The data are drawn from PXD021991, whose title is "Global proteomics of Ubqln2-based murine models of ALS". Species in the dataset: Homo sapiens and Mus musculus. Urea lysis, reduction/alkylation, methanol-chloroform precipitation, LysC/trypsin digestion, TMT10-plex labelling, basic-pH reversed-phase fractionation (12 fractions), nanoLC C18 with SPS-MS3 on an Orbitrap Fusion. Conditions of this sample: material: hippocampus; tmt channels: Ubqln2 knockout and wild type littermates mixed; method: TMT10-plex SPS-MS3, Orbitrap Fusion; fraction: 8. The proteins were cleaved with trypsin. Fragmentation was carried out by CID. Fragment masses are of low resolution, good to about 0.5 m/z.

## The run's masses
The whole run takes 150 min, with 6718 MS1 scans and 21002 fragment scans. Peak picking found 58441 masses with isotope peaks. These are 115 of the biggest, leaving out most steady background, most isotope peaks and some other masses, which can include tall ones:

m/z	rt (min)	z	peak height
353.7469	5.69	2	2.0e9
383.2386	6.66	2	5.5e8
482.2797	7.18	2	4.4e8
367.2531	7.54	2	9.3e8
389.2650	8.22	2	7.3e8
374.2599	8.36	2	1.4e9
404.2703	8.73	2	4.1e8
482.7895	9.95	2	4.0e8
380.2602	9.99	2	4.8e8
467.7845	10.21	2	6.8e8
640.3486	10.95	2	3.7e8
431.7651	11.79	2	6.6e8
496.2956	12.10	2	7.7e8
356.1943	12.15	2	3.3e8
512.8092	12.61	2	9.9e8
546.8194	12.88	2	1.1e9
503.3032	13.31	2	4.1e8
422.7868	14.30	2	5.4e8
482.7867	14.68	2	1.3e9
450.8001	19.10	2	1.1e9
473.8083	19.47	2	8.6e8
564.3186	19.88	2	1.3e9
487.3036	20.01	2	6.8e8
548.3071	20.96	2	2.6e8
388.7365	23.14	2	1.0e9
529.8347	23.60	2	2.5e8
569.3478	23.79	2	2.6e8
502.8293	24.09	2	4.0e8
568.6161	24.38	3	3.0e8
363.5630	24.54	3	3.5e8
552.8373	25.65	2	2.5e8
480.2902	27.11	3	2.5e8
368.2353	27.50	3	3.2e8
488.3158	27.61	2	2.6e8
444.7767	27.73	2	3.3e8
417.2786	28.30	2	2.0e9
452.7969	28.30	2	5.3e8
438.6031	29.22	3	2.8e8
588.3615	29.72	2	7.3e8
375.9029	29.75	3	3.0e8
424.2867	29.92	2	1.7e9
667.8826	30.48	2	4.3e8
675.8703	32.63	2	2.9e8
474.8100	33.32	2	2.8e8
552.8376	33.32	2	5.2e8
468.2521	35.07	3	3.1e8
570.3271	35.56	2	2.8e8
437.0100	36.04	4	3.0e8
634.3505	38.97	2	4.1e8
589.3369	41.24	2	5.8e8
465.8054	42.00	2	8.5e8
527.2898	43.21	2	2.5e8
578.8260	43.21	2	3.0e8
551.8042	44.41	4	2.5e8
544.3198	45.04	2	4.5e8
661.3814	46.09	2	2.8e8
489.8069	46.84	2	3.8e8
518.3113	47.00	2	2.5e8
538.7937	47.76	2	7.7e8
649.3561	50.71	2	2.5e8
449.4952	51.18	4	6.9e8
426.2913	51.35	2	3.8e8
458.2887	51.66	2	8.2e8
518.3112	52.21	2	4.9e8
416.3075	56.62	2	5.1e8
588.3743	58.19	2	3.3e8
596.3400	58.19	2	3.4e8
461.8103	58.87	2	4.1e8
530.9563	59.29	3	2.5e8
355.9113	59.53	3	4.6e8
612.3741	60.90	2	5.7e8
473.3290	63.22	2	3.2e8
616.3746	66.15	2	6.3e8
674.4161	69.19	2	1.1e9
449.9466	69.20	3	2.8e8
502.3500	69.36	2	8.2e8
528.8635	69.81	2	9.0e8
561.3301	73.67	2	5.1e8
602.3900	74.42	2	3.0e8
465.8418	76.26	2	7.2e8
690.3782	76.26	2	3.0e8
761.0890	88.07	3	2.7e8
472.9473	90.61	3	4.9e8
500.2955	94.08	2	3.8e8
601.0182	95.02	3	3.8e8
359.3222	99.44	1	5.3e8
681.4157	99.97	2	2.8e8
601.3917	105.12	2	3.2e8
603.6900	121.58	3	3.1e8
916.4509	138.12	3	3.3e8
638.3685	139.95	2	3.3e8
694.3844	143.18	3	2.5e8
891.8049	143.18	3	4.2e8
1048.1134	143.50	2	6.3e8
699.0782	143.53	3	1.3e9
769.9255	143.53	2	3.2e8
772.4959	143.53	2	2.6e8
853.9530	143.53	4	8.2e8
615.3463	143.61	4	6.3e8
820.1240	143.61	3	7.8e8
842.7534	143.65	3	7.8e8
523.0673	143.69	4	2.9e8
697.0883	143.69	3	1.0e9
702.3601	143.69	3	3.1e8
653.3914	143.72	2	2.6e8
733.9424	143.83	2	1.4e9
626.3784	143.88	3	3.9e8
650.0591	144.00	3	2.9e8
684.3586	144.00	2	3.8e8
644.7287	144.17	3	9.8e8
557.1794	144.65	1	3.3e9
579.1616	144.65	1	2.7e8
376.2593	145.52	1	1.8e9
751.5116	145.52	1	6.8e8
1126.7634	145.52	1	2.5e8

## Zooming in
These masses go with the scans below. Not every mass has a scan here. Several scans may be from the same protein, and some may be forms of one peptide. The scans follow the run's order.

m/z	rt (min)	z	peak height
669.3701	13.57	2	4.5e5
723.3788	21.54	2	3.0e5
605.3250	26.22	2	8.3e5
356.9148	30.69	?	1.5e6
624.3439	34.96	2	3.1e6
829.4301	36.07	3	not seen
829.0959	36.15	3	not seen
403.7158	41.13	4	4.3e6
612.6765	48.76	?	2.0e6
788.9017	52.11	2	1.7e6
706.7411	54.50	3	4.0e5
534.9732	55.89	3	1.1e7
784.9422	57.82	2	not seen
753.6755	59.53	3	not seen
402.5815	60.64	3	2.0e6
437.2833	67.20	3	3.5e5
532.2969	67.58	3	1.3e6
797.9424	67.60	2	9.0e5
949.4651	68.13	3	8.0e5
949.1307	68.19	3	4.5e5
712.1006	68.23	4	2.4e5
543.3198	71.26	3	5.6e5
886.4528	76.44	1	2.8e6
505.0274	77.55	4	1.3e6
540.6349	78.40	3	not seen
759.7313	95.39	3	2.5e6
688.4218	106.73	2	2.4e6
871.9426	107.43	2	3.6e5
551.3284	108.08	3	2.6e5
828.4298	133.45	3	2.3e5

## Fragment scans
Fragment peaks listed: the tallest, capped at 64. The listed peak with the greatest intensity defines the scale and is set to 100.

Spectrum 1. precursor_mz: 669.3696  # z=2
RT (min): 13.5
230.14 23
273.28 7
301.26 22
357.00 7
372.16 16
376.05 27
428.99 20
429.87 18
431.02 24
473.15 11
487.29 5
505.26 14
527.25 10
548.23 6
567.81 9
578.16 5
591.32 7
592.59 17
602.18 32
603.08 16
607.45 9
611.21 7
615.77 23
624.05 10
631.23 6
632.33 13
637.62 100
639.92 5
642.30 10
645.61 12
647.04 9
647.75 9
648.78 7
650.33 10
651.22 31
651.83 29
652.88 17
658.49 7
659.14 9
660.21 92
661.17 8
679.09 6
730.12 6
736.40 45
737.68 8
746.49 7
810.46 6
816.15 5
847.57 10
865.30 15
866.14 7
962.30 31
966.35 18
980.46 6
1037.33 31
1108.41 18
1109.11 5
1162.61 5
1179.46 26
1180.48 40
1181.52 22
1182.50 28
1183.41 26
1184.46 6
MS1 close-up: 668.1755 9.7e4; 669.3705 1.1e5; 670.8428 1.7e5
Annotation: 376.05 y(1) +K[+229.1629], 505.26 y(2) +E, 679.09 y(4) +SS, 736.40 y(5) +G, 865.30 y(6) +E, 966.35 y(7) +T, 1037.33 y(8) +A, 301.26 b(1) +[+229.1629]-A, 372.16 b(2) +A, 473.15 b(3) +T, 602.18 b(4) +E, 659.14 b(5) +G, 746.49 b(6) +S, 962.30 b(8) +SE, 487.29 y(2)-H2O, 273.28 a(1), 631.23 a(5), 660.21 precursor-H2O++, 603.08 b(4) M+1, 866.14 y(6) M+1
Likeliest peptide: [+229.1629]-AATEGSSEK[+229.1629] (prob. 99%)
From: Transcription factor 20 (Tcf20, Q9EPQ8)

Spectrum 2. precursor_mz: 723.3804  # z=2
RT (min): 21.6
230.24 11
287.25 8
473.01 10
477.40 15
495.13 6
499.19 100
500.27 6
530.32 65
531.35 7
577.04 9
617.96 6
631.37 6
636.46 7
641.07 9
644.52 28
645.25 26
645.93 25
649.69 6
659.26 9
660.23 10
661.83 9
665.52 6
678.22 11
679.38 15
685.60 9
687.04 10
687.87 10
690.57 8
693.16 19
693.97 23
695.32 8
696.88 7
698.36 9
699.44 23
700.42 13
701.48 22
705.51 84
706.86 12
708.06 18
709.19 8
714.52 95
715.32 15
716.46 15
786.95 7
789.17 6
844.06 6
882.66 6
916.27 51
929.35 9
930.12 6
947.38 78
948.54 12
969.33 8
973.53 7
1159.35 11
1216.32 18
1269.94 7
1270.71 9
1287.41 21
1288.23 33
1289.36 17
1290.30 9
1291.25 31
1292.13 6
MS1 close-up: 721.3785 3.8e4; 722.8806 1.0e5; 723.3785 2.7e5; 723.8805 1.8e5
Annotation: 473.01 y(2) +PK[+229.1629], 530.32 y(3) +G, 947.38 y(6) +C[+57.0215]QE, 1159.35 y(8) +PD, 287.25 b(1) +[+229.1629]-G, 499.19 b(3) +PD, 916.27 b(6) +C[+57.0215]QE, 973.53 b(7) +G, 929.35 y(6)-H2O, 631.37 a(4), 659.26 b(4) or y(4), 714.52 precursor-H2O++, 500.27 b(3) M+1, 531.35 y(3) M+1, 948.54 y(6) M+1
Likeliest peptide: [+229.1629]-GPDC[+57.0215]QEGPK[+229.1629] (prob. 95%)
From: EMILIN-2 (Emilin2, Q8K482)

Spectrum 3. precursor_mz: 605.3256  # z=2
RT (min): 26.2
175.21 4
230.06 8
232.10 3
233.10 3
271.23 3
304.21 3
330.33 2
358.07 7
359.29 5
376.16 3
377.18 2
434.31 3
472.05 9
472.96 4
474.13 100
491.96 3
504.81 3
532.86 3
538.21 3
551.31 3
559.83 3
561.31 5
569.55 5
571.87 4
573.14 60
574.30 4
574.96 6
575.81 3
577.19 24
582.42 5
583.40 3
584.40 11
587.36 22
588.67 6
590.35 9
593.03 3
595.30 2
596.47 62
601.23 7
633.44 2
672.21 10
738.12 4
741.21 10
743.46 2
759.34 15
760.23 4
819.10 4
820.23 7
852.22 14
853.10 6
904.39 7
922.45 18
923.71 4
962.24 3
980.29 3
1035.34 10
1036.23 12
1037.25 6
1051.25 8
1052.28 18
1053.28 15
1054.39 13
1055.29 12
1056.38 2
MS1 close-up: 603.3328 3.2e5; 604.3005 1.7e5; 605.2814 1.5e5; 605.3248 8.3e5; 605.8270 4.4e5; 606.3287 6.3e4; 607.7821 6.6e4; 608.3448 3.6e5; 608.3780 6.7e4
Annotation: 538.21 y(4), 738.12 y(6) +EA, 852.22 y(7) +N, 358.07 b(1) +[+229.1629]-Q, 472.05 b(2) +N, 601.23 b(3) +E, 672.21 b(4) +A, 759.34 b(5) +S, 922.45 b(6) +Y, 1035.34 b(7) +L, 584.40 b(3)-NH3, 741.21 b(5)-H2O, 904.39 b(6)-H2O, 573.14 a(3), 596.47 precursor-H2O++, 472.96 b(2) M+1, 760.23 b(5) M+1, 853.10 y(7) M+1
Likeliest peptide: [+229.1629]-QNEASYLR (prob. 99%)
From: Rab effector MyRIP (Myrip, Q8K3I4)

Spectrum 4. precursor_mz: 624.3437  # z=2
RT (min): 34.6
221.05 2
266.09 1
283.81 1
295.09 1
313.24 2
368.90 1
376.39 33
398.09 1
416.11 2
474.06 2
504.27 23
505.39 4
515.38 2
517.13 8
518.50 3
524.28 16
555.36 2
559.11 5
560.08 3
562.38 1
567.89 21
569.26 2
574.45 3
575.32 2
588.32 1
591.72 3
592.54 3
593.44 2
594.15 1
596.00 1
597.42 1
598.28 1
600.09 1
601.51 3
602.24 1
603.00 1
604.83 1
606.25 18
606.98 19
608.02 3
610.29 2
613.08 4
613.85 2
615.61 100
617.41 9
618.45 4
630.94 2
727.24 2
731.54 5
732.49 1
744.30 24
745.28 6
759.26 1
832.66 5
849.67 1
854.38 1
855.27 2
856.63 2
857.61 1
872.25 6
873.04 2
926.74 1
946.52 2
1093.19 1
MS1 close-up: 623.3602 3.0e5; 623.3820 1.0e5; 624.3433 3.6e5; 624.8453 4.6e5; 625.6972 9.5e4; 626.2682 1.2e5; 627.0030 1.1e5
Annotation: 376.39 y(1) +K[+229.1629], 504.27 y(2) +Q, 617.41 y(3) +L, 731.54 y(4) +N, 832.66 y(5) +T, 946.52 y(6) +N, 524.28 y(7)++ +T, 567.89 y(8)++ +S, 517.13 b(5), 744.30 b(7) +NL, 872.25 b(8) +Q, 613.08 b(6)-H2O, 727.24 b(7)-NH3, 615.61 precursor-H2O++, 505.39 y(2) M+1, 618.45 y(3) M+1, 732.49 y(4) M+1, 745.28 b(7) M+1
Likeliest peptide: [+42.0106]-ASTNTNLQK[+229.1629] (prob. 99%)
From: Vacuolar protein sorting-associated protein 4B (Vps4b, P46467)

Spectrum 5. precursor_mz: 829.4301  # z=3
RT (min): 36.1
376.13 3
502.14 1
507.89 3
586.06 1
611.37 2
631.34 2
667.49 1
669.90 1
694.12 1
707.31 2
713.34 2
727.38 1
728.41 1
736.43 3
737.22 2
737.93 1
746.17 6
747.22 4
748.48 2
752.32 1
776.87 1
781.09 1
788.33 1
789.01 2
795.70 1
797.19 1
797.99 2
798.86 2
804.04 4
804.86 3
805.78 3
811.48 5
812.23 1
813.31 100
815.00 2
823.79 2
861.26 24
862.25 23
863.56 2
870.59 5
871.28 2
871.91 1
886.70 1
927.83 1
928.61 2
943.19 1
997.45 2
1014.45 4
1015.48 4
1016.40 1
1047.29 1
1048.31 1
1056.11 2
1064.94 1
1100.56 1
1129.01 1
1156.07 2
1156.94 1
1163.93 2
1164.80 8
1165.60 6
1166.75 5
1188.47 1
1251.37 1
Annotation: 376.13 y(1) +K[+229.1629], 1014.45 y(8), 507.89 y(8)++, 813.31 y(14)++, 870.59 y(15)++ +D, 631.34 b(4), 746.17 b(5) +D, 861.26 b(6) +D, 736.43 b(12)++
Likeliest peptide: [+229.1629]-GSQEDDPAASQRPPSNSGVK[+229.1629] via the M+1 peak (prob. 99%)
From: Transcription factor 20 (Tcf20, Q9EPQ8)

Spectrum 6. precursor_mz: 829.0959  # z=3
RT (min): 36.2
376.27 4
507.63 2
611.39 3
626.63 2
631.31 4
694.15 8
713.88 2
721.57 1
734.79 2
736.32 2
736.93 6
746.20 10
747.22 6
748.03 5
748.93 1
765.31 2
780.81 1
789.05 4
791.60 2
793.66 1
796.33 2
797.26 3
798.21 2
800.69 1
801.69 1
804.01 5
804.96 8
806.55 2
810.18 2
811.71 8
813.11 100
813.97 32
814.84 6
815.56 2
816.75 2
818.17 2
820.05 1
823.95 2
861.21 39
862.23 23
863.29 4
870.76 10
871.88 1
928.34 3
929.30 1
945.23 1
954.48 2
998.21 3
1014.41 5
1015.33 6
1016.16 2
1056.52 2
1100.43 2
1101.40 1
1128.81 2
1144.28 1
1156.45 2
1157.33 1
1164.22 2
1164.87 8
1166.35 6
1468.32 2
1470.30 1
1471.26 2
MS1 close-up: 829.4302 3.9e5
Annotation: 376.27 y(1) +K[+229.1629], 1014.41 y(8), 813.11 y(14)++, 870.76 y(15)++ +D, 928.34 y(16)++ +D, 631.31 b(4), 746.20 b(5) +D, 861.21 b(6) +D, 736.32 b(12)++, 804.01 y(14)-H2O++, 747.22 b(5) M+1, 862.23 b(6) M+1
Likeliest peptide: [+229.1629]-GSQEDDPAASQRPPSNSGVK[+229.1629] (prob. 90%)
From: Transcription factor 20 (Tcf20, Q9EPQ8)

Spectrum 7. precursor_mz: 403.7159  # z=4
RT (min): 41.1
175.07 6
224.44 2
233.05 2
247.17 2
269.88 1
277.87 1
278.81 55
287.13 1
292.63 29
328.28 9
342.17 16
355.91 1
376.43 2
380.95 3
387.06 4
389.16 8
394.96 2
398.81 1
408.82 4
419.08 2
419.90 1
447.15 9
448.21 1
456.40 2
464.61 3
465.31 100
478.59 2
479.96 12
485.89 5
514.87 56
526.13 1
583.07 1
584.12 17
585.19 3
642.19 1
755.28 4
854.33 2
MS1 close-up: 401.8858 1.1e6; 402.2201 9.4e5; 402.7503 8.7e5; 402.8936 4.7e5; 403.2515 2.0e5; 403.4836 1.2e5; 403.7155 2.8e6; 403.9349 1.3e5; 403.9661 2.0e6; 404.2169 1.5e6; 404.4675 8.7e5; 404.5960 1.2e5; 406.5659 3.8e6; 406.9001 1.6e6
Annotation: 175.07 y(1) +R, 387.06 y(3) +PD, 328.28 y(5)++ +IR, 408.82 y(6)++ +C[+57.0215], 465.31 y(7)++ +L, 514.87 y(8)++ +V, 447.15 b(2) +[+229.1629]-GC[+57.0215], 584.12 b(3) +H, 292.63 b(3)++, 342.17 b(4)++ +V, 478.59 b(6)++ +LC[+57.0215], 479.96 b(10)+++, 419.08 a(2), 448.21 b(2) M+1, 585.19 b(3) M+1
Likeliest peptide: [+229.1629]-GC[+57.0215]HVLC[+57.0215]IRPDR (prob. 99%)
From: Alpha-tocopherol transfer protein-like (Ttpal, Q9D3D0)

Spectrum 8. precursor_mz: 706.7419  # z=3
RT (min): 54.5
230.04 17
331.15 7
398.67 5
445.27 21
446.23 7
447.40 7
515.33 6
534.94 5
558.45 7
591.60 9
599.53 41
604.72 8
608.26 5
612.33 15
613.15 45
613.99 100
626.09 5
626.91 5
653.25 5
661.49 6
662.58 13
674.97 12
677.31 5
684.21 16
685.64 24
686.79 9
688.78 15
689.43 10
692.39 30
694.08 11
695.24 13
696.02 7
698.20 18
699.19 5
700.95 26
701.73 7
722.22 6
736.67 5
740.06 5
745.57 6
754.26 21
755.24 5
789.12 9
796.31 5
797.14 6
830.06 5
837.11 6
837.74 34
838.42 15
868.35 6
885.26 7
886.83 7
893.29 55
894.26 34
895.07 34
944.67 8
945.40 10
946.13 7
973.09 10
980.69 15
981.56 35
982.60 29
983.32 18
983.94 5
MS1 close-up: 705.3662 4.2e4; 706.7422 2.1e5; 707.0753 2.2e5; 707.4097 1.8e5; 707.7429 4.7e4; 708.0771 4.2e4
Annotation: 515.33 y(5), 612.33 y(6) +P, 796.31 y(8) +PS, 398.67 y(8)++, 893.29 y(9) +P, 626.09 y(10)++ +K[+229.1629], 789.12 y(13)++ +PTQ, 837.74 y(14)++ +P, 331.15 b(1) +[+229.1629]-T, 445.27 b(2) +N, 868.35 b(6), 754.26 b(10)++, 700.95 precursor-H2O+++, 446.23 b(2) M+1, 894.26 y(9) M+1
Likeliest peptide: [+229.1629]-TNPPTQK[+229.1629]PPSPPVSGR (prob. 99%)
From: Abl interactor 1 (Abi1, Q8CBW3)

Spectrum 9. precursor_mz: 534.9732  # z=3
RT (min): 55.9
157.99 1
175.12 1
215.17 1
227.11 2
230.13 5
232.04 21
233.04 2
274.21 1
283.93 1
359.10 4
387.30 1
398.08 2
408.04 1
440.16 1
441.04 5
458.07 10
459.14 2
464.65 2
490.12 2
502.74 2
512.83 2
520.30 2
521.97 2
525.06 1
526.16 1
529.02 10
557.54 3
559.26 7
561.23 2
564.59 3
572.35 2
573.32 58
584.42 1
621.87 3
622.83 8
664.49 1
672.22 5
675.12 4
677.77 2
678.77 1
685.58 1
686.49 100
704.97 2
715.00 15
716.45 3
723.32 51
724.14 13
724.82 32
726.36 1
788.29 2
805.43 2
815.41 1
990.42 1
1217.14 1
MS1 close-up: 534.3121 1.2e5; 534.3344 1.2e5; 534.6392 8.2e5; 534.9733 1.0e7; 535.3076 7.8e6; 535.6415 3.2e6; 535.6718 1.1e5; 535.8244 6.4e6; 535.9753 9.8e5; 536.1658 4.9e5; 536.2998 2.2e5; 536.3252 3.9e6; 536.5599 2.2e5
Annotation: 232.04 y(2) +GR, 458.07 y(4) +PE, 815.41 y(5) +K[+229.1629], 464.65 y(6)++ +L, 557.54 y(8)++ +AN, 622.83 y(9)++ +M, 359.10 b(1) +[+229.1629]-E, 490.12 b(2) +M, 675.12 b(4) +AN, 788.29 b(5) +L, 573.32 b(6)++ +K[+229.1629], 621.87 b(7)++ +P, 686.49 b(8)++ +E, 715.00 b(9)++ +G, 441.04 y(4)-NH3, 529.02 precursor-H2O+++, 459.14 y(4) M+1
Likeliest peptide: [+229.1629]-EMANLK[+229.1629]PEGR (prob. 99%)
From: Rab3 GTPase-activating protein catalytic subunit (Rab3gap1, Q80UJ7)

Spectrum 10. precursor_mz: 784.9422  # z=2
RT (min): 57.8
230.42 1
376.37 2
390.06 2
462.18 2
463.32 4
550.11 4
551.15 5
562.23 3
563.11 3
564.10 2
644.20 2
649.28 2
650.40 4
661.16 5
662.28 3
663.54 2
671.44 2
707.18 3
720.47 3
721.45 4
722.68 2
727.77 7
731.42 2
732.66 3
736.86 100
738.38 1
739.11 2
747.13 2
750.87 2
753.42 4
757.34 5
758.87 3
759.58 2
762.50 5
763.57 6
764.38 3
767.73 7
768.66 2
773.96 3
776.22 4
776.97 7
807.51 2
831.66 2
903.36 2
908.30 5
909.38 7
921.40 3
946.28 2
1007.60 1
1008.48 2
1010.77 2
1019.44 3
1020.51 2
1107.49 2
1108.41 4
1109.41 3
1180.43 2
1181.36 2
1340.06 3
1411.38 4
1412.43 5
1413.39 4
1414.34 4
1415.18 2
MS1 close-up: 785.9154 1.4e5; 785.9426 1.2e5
Annotation: 463.32 y(2) +SK[+229.1629], 550.11 y(3) +S, 649.28 y(4) +V, 720.47 y(5) +A, 908.30 y(7) +TS, 1108.41 y(9) +TV, 562.23 b(3) +[+229.1629]-C[+57.0215]AT, 661.16 b(4) +V, 1019.44 b(8), 1020.51 b(8) M+1
Likeliest peptide: [+229.1629]-C[+57.0215]ATVTSAVSSK[+229.1629] (prob. 90%)
From: BTB/POZ domain-containing protein 8 (Btbd8, D3YUB6)

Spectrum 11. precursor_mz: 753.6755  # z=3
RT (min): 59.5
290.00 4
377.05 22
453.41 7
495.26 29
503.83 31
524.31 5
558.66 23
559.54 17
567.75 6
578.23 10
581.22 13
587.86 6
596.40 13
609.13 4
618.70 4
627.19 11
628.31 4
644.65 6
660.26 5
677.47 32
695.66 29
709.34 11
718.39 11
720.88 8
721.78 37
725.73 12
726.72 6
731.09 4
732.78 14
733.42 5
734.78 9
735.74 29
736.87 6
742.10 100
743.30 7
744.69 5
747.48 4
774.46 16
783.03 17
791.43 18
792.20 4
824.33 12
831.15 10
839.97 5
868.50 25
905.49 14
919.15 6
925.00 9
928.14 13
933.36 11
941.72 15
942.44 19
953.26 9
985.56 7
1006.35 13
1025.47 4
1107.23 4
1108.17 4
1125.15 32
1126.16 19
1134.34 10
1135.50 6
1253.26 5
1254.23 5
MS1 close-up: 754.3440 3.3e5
Annotation: 290.00 y(2) +DR, 377.05 y(3) +S, 524.31 y(4) +F, 581.22 y(5) +G, 824.33 y(7) +EN, 953.26 y(8) +E, 1125.15 y(10) +GD, 627.19 y(11)++ +Q, 734.78 y(13)++ +NT, 578.23 b(3) +[+229.1629]-NSF, 677.47 b(4) +V, 791.43 b(5) +N, 905.49 b(6) +N, 1006.35 b(7) +T, 503.83 b(7)++, 596.40 b(9)++ +QG, 718.39 b(11)++ +DE, 839.97 b(13)++ +EN, 868.50 b(14)++ +G, 941.72 b(15)++ +F, 985.56 b(16)++ +S, 725.73 y(13)-H2O++, 660.26 b(4)-NH3, 709.34 b(11)-H2O++, 831.15 b(13)-H2O++, 783.03 b(12)++ or y(14)-H2O++, 1126.16 y(10) M+1
Likeliest peptide: [+229.1629]-NSFVNNTQGDEENGFSDR (prob. 99%)
From: Rho GTPase-activating protein 5 (Arhgap5, P97393)

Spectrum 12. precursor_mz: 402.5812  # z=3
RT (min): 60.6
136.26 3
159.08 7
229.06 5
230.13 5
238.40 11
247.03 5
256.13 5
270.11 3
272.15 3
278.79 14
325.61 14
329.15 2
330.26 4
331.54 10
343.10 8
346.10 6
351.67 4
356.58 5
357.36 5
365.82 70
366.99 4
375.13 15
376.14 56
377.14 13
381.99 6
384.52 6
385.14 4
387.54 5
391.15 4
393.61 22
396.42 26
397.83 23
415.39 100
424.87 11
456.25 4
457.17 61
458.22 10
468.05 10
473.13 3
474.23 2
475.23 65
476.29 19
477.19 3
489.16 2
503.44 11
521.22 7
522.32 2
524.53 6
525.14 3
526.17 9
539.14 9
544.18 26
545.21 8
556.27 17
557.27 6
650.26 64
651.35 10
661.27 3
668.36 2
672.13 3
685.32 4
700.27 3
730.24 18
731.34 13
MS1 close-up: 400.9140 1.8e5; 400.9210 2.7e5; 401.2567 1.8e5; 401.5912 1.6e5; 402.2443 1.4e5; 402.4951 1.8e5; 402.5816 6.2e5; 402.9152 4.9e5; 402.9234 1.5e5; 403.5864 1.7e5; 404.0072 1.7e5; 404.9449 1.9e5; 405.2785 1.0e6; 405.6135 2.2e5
Annotation: nothing assigned
Likeliest peptide: no reliable match

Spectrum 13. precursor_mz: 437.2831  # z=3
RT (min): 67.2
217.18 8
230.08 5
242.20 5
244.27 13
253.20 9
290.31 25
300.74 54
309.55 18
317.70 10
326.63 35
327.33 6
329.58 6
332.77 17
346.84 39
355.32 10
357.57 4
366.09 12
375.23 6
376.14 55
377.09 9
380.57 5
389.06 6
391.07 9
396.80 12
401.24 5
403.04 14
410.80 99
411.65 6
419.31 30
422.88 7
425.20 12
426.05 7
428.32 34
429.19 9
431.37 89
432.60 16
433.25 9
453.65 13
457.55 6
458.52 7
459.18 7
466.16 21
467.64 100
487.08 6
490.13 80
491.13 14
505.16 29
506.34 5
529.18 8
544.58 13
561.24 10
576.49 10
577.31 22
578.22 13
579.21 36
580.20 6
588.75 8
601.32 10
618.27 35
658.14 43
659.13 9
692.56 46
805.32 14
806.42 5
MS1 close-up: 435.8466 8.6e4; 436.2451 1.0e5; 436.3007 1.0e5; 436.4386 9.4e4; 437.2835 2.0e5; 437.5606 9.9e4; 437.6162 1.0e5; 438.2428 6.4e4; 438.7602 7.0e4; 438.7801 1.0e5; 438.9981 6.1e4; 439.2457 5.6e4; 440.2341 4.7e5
Annotation: 376.14 y(1) +K[+229.1629], 433.25 y(2) +G, 217.18 y(2)++, 490.13 y(3) +G, 618.27 y(4) +Q, 309.55 y(4)++, 366.09 y(5)++ +L, 422.88 y(6)++ +L, 466.16 b(2) +[+229.1629]-VH, 579.21 b(3) +L, 290.31 b(3)++, 346.84 b(4)++ +L, 410.80 b(5)++ +Q, 467.64 b(7)++ +GG, 561.24 b(3)-H2O, 431.37 precursor-H2O+++, 377.09 y(1) M+1, 580.20 b(3) M+1
Likeliest peptide: [+229.1629]-VHLLQGGK[+229.1629] (prob. 99%)
From: Synaptotagmin-5 (Syt5, Q9R0N5)

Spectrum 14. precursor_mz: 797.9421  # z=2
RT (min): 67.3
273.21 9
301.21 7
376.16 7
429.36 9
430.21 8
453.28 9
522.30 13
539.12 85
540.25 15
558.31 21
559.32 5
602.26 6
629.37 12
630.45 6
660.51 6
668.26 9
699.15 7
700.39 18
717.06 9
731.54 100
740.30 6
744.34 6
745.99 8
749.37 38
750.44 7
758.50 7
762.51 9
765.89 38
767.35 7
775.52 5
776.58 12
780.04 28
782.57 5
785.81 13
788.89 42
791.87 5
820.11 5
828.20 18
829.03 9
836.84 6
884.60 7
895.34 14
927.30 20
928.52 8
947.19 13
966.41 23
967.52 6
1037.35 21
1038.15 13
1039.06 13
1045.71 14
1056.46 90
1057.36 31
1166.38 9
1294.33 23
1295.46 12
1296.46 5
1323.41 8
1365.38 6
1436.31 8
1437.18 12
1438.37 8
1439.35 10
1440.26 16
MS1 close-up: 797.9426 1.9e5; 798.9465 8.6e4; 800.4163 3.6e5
Annotation: 539.12 y(5), 668.26 y(6) +E, 767.35 y(7) +V, 895.34 y(9) +GA, 966.41 y(10) +A, 1037.35 y(11) +A, 1166.38 y(12) +E, 1294.33 y(13) +Q, 301.21 b(1) +[+229.1629]-A, 558.31 b(3) +QE, 629.37 b(4) +A, 700.39 b(5) +A, 828.20 b(7) +GA, 927.30 b(8) +V, 1056.46 b(9) +E, 1323.41 b(12) +GPL, 740.30 b(6)-NH3, 273.21 a(1), 788.89 precursor-H2O++, 559.32 b(3) M+1, 630.45 b(4) M+1, 829.03 b(7) M+1, 967.52 y(10) M+1, 1057.36 b(9) M+1, 1295.46 y(13) M+1
Likeliest peptide: [+229.1629]-AQEAAGAVEGPLPR (prob. 99%)
From: Spectrin beta chain (Sptbn4, Q8VIE5)

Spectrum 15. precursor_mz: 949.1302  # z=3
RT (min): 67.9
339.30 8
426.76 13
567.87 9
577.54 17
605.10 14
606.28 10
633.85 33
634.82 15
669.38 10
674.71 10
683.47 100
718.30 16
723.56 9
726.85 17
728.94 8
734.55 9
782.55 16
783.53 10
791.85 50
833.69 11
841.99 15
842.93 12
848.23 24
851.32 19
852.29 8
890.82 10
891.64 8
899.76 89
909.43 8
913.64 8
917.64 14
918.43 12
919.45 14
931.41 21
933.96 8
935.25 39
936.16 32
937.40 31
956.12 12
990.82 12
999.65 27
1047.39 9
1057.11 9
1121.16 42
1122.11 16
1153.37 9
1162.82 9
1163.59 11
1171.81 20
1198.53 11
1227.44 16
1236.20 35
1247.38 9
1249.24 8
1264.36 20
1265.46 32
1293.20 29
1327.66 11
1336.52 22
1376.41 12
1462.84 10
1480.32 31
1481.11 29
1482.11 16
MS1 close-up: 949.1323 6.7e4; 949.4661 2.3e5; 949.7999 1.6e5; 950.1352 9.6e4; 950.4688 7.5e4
Annotation: 605.10 y(5), 848.23 y(7) +NE, 935.25 y(8) +S, 1264.36 y(11) +TDI, 1480.32 y(13) +SE, 851.32 b(6), 633.85 b(10)++, 683.47 b(11)++ +V, 726.85 b(12)++ +S, 791.85 b(13)++ +E, 841.99 b(14)++ +T, 899.76 b(15)++ +D, 956.12 b(16)++ +I, 999.65 b(17)++ +S, 1121.16 b(19)++ +NE, 1336.52 b(23)++, 1247.38 y(11)-NH3, 1376.41 y(12)-NH3, 1047.39 b(18)-H2O++, 852.29 b(6) M+1
Likeliest peptide: [+229.1629]-ALHTAQVSDNVSETDISNETQNSR (prob. 99%)
From: Rab effector MyRIP (Myrip, Q8K3I4)

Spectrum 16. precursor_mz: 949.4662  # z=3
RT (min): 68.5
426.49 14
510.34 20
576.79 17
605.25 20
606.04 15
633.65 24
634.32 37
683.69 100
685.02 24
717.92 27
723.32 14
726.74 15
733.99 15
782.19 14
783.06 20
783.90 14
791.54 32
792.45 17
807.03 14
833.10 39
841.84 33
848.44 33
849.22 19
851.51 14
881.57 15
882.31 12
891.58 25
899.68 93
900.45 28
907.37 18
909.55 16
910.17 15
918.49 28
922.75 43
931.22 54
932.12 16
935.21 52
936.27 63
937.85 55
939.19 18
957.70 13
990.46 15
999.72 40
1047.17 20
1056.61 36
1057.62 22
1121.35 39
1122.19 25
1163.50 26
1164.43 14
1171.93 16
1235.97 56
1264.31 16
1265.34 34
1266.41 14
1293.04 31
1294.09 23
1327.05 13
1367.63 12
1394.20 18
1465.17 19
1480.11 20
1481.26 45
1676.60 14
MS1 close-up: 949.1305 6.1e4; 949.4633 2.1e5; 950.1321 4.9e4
Annotation: 605.25 y(5), 848.44 y(7) +NE, 935.21 y(8) +S, 1163.50 y(10) +DI, 723.32 b(5), 851.51 b(6) +Q, 426.49 b(6)++, 576.79 b(9)++ +VSD, 683.69 b(11)++ +NV, 726.74 b(12)++ +S, 791.54 b(13)++ +E, 841.84 b(14)++ +T, 899.68 b(15)++ +D, 999.72 b(17)++ +IS, 1056.61 b(18)++ +N, 1121.35 b(19)++ +E, 1171.93 b(20)++ +T, 1235.97 b(21)++ +Q, 1293.04 b(22)++ +N, 717.92 b(12)-H2O++, 833.10 b(14)-H2O++, 990.46 b(17)-H2O++, 634.32 b(4)-H2O or b(10)++, 1264.31 y(23)-H2O++ or y(11), 1164.43 y(10) M+1
Likeliest peptide: [+229.1629]-ALHTAQVSDNVSETDISNETQNSR via the M+1 peak (prob. 98%)
From: Rab effector MyRIP (Myrip, Q8K3I4)

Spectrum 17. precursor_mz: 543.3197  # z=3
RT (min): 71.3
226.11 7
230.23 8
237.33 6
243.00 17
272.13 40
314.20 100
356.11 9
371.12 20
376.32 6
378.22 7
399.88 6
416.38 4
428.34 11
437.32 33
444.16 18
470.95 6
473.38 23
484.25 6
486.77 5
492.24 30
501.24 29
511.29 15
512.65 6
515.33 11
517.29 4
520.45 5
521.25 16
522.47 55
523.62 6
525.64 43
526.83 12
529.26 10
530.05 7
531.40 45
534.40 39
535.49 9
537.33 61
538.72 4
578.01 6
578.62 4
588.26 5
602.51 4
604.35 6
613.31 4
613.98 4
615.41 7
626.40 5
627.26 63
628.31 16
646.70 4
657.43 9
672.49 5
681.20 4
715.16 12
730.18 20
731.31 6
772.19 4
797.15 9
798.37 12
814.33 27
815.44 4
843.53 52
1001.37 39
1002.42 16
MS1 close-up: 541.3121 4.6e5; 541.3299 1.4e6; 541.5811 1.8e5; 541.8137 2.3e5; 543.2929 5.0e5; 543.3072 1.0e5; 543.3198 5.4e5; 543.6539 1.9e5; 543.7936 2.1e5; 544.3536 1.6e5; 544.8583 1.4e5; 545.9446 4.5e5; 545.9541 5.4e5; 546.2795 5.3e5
Annotation: 376.32 y(1) +K[+229.1629], 473.38 y(2) +P, 627.26 y(4) +PG, 314.20 y(4)++, 529.26 b(3) +[+229.1629]-SVL, 657.43 b(5) +GA, 772.19 b(6) +D, 437.32 b(7)++ +T, 1001.37 b(8) +Q, 511.29 b(3)-H2O, 492.24 b(8)-H2O++, 501.24 b(8)++ or a(3), 537.33 precursor-H2O+++, 628.31 y(4) M+1, 1002.42 b(8) M+1
Likeliest peptide: [+229.1629]-SVLGADTQPGPK[+229.1629] (prob. 99%)
From: Lysine-specific demethylase 3B (Kdm3b, Q6ZPY7)

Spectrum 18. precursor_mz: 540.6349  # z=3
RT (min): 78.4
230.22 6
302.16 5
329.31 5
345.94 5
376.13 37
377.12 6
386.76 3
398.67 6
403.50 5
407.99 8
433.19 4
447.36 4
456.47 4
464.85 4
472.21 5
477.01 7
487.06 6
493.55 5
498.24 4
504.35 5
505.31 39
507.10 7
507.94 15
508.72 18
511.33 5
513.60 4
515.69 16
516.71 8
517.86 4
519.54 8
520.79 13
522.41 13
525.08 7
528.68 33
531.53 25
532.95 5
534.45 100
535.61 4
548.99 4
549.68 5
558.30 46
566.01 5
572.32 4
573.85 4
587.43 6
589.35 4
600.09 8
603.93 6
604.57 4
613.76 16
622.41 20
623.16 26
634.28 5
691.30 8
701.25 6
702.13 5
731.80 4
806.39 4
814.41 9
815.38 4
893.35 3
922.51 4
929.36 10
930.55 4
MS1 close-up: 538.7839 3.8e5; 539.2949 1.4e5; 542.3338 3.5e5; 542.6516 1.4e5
Annotation: 376.13 y(1) +K[+229.1629], 505.31 y(2) +E, 634.28 y(3) +E, 691.30 y(4) +G, 806.39 y(5) +D, 472.21 b(2) +[+229.1629]-EL, 701.25 b(5) +AGT, 814.41 b(6) +L, 929.36 b(7) +D, 558.30 b(9)++ +GE, 622.41 y(10)-H2O++, 613.76 b(10)-H2O++, 534.45 precursor-H2O+++, 377.12 y(1) M+1, 815.38 b(6) M+1, 930.55 b(7) M+1
Likeliest peptide: [+229.1629]-ELAGTLDGEEK[+229.1629] (prob. 99%)
From: Pre-B-cell leukemia transcription factor-interacting protein 1 (Pbxip1, Q3TVI8)

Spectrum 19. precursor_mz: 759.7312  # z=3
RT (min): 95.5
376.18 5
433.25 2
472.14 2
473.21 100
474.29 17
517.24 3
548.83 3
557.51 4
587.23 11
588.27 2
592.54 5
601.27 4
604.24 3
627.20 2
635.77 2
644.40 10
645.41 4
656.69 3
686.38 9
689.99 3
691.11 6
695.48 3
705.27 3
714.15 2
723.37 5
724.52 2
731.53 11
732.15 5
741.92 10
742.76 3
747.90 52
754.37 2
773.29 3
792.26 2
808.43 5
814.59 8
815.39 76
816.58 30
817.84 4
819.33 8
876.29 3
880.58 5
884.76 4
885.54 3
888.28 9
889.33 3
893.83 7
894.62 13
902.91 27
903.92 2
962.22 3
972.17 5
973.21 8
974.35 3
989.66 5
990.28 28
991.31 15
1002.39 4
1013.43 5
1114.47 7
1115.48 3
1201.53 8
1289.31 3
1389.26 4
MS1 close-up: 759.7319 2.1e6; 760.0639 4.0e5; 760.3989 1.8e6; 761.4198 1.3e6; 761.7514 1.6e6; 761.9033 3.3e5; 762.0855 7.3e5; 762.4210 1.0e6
Annotation: 376.18 y(1) +K[+229.1629], 587.23 y(3) +NP, 644.40 y(4) +G, 773.29 y(5) +E, 888.28 y(6) +D, 731.53 y(12)++, 601.27 b(3) +[+229.1629]-WGQ, 815.39 b(5) +TL, 1013.43 b(7) +PT, 1114.47 b(8) +T, 1201.53 b(9) +S, 635.77 b(10)-H2O++, 686.38 b(11)-H2O++, 473.21 y(2) or b(2), 902.91 y(15)++ or b(15)++, 588.27 y(3) M+1, 645.41 y(4) M+1, 816.58 b(5) M+1, 889.33 y(6) M+1, 1115.48 b(8) M+1
Likeliest peptide: [+229.1629]-WGQTLPTTSSTDEGNPK[+229.1629] (prob. 99%)
From: Spectrin beta chain (Sptbn4, Q8VIE5)

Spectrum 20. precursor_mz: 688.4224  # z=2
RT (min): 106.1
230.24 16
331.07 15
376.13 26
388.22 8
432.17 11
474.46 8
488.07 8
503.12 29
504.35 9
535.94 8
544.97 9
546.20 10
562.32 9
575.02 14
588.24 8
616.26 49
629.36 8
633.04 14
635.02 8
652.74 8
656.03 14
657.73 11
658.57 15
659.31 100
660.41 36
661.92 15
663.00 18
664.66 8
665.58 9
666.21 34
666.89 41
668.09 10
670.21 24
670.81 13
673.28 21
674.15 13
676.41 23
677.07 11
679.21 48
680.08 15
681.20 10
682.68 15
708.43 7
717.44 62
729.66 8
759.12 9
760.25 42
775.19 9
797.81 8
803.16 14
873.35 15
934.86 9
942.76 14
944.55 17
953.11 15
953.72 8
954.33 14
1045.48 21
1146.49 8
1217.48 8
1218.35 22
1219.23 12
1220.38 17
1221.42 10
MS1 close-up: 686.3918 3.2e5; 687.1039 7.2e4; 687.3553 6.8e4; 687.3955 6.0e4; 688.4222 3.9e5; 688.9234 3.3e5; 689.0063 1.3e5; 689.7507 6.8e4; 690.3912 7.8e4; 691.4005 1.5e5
Annotation: 376.13 y(1) +K[+229.1629], 562.32 y(2) +W, 659.31 y(3) +P, 760.25 y(4) +T, 873.35 y(5) +L, 944.55 y(6) +A, 1045.48 y(7) +T, 331.07 b(1) +[+229.1629]-T, 432.17 b(2) +T, 503.12 b(3) +A, 616.26 b(4) +L, 717.44 b(5) +T, 588.24 a(4), 679.21 precursor-H2O++, 660.41 y(3) M+1
Likeliest peptide: [+229.1629]-TTALTPWK[+229.1629] (prob. 99%)
From: Isoform 4 of Neurotrimin (NTM, Q9P121-4, Homo sapiens) (or a close relative)

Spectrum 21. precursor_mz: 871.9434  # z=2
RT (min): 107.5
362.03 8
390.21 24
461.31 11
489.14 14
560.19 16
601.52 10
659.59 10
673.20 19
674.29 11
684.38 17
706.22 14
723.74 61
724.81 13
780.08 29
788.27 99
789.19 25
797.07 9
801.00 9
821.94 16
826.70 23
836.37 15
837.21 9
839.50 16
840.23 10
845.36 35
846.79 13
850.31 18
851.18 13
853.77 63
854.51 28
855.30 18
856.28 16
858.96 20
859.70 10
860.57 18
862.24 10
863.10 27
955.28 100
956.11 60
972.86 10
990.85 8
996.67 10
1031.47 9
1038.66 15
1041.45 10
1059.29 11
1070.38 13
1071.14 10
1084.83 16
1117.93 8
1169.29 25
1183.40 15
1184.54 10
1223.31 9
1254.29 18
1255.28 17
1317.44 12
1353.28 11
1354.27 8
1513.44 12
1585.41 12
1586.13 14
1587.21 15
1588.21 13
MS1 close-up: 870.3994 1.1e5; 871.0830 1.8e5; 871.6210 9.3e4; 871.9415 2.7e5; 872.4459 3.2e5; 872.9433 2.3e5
Annotation: 684.38 y(5), 797.07 y(6) +I, 955.28 y(8) +GT, 1070.38 y(9) +D, 1183.40 y(10) +L, 1254.29 y(11) +A, 390.21 b(1) +[+229.1629]-C[+57.0215], 489.14 b(2) +V, 560.19 b(3) +A, 673.20 b(4) +L, 788.27 b(5) +D, 845.36 b(6) +G, 1059.29 b(8) +TI, 1041.45 b(8)-H2O, 362.03 a(1), 461.31 a(2), 863.10 precursor-H2O++, 674.29 b(4) M+1, 789.19 b(5) M+1, 956.11 y(8) M+1, 1184.54 y(10) M+1, 1255.28 y(11) M+1
Likeliest peptide: [+229.1629]-C[+57.0215]VALDGTIYC[+57.0215]VSR (prob. 99%)
From: Kelch repeat and BTB domain-containing protein 11 (Kbtbd11, Q8BNW9)

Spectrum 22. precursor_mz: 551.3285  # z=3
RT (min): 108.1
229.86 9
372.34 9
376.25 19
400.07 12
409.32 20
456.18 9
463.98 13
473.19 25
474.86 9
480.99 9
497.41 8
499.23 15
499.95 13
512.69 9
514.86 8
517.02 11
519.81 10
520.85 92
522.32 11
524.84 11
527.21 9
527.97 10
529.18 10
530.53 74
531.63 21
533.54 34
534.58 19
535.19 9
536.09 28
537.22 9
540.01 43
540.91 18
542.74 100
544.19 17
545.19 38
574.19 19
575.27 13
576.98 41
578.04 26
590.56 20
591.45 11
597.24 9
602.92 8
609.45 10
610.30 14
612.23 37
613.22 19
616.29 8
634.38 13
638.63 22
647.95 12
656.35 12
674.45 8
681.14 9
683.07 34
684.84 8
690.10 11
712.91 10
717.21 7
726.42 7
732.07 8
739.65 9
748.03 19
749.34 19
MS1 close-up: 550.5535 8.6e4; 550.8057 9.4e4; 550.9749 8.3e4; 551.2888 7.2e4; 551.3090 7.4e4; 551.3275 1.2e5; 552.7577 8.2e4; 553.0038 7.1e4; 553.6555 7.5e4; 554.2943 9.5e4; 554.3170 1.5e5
Annotation: 499.23 y(4), 612.23 y(5) +I, 540.01 y(9)++, 574.19 b(4), 400.07 b(6)++ +PQ, 520.85 b(8)++ +QI, 576.98 b(9)++ +I, 634.38 b(10)++ +N, 683.07 b(11)++ +P, 545.19 precursor-H2O+++, 613.22 y(5) M+1
Likeliest peptide: [+229.1629]-SVSAPQQIINPIR (prob. 60%)
From: Insulin receptor substrate 1 (Irs1, P35569), if the peptide is right

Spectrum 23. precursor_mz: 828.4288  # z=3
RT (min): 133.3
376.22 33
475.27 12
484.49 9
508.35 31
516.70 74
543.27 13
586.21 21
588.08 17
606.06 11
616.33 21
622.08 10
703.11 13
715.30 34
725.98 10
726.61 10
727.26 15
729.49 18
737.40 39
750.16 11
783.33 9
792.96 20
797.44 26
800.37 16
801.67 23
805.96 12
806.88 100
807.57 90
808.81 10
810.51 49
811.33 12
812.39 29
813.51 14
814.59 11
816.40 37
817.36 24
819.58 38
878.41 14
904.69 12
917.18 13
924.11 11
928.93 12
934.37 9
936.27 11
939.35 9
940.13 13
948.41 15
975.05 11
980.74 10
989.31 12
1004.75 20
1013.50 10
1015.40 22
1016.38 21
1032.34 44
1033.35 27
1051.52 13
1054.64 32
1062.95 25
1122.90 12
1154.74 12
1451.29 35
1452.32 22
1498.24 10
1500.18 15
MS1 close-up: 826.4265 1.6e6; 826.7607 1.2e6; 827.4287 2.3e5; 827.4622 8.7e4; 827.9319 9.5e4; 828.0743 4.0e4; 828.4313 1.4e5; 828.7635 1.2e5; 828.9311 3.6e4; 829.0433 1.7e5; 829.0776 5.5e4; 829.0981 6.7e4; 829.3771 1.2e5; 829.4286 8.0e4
Annotation: 376.22 y(1) +K[+229.1629], 475.27 y(2) +V, 622.08 y(3) +M[+15.9949], 750.16 y(4) +Q, 1032.34 y(7) +PAN, 516.70 y(7)++, 934.37 y(14)++, 616.33 b(4), 729.49 b(5) +I, 1015.40 b(8) +TNA, 508.35 b(8)++, 810.51 b(13)++, 1004.75 b(16)++ +NQM[+15.9949], 1054.64 b(17)++ +V, 812.39 b(6)-H2O, 588.08 b(9)++ or a(4), 813.51 b(6)-H2O M+1, 1033.35 y(7) M+1
Likeliest peptide: [+229.1629]-SVAEITNAC[+57.0215]FEPANQM[+15.9949]VK[+229.1629] (prob. 90%)
From: Tubulin alpha-1B chain (Tuba1b, P05213) (or a close relative)

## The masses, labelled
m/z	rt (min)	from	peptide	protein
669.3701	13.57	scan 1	[+229.1629]-AATEGSSEK[+229.1629]	Tcf20
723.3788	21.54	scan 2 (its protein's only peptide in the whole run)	[+229.1629]-GPDC[+57.0215]QEGPK[+229.1629]	Emilin2 (rests on one peptide)
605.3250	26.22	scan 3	[+229.1629]-QNEASYLR	Myrip
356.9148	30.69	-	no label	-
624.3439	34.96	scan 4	[+42.0106]-ASTNTNLQK[+229.1629]	Vps4b
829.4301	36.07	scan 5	[+229.1629]-GSQEDDPAASQRPPSNSGVK[+229.1629] via the M+1 peak	Tcf20
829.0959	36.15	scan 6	[+229.1629]-GSQEDDPAASQRPPSNSGVK[+229.1629]	Tcf20
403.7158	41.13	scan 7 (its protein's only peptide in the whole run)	[+229.1629]-GC[+57.0215]HVLC[+57.0215]IRPDR	Ttpal (rests on one peptide)
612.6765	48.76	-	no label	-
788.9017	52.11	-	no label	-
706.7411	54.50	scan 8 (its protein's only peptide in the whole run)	[+229.1629]-TNPPTQK[+229.1629]PPSPPVSGR	Abi1 (rests on one peptide)
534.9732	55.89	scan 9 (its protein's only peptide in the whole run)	[+229.1629]-EMANLK[+229.1629]PEGR	Rab3gap1 (rests on one peptide)
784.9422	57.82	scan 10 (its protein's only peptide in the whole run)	[+229.1629]-C[+57.0215]ATVTSAVSSK[+229.1629]	Btbd8 (rests on one peptide)
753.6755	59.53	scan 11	[+229.1629]-NSFVNNTQGDEENGFSDR	Arhgap5
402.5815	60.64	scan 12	no label	-
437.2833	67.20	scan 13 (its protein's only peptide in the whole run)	[+229.1629]-VHLLQGGK[+229.1629]	Syt5 (rests on one peptide)
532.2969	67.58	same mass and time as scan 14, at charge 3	[+229.1629]-AQEAAGAVEGPLPR	Sptbn4
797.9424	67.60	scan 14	[+229.1629]-AQEAAGAVEGPLPR	Sptbn4
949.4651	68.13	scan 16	[+229.1629]-ALHTAQVSDNVSETDISNETQNSR via the M+1 peak	Myrip
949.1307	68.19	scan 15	[+229.1629]-ALHTAQVSDNVSETDISNETQNSR	Myrip
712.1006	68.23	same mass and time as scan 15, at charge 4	[+229.1629]-ALHTAQVSDNVSETDISNETQNSR	Myrip
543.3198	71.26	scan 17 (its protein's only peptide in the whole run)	[+229.1629]-SVLGADTQPGPK[+229.1629]	Kdm3b (rests on one peptide)
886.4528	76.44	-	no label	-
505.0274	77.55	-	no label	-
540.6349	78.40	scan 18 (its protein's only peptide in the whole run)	[+229.1629]-ELAGTLDGEEK[+229.1629]	Pbxip1 (rests on one peptide)
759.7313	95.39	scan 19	[+229.1629]-WGQTLPTTSSTDEGNPK[+229.1629]	Sptbn4
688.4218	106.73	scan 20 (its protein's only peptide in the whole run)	[+229.1629]-TTALTPWK[+229.1629]	NTM (or a close relative) (rests on one peptide)
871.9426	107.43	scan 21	[+229.1629]-C[+57.0215]VALDGTIYC[+57.0215]VSR	Kbtbd11
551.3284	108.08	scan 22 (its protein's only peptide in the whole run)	[+229.1629]-SVSAPQQIINPIR (uncertain)	Irs1, if the peptide is right (rests on one peptide)
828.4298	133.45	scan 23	[+229.1629]-SVAEITNAC[+57.0215]FEPANQM[+15.9949]VK[+229.1629]	Tuba1b (or a close relative)

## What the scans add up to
- Scans 1, 5 and 6: 2 peptides of Transcription factor 20 (Tcf20, Q9EPQ8). These scans cover residues 655-674 and 1838-1846 of its 1987 residues.
- Scans 3, 15 and 16: 2 peptides of Rab effector MyRIP (Myrip, Q8K3I4). These scans cover residues 219-226 and 547-570 of its 856 residues.
- Scans 14 and 19: 2 peptides of Spectrin beta chain (Sptbn4, Q8VIE5). These scans cover residues 1103-1116 and 2532-2548 of its 2561 residues.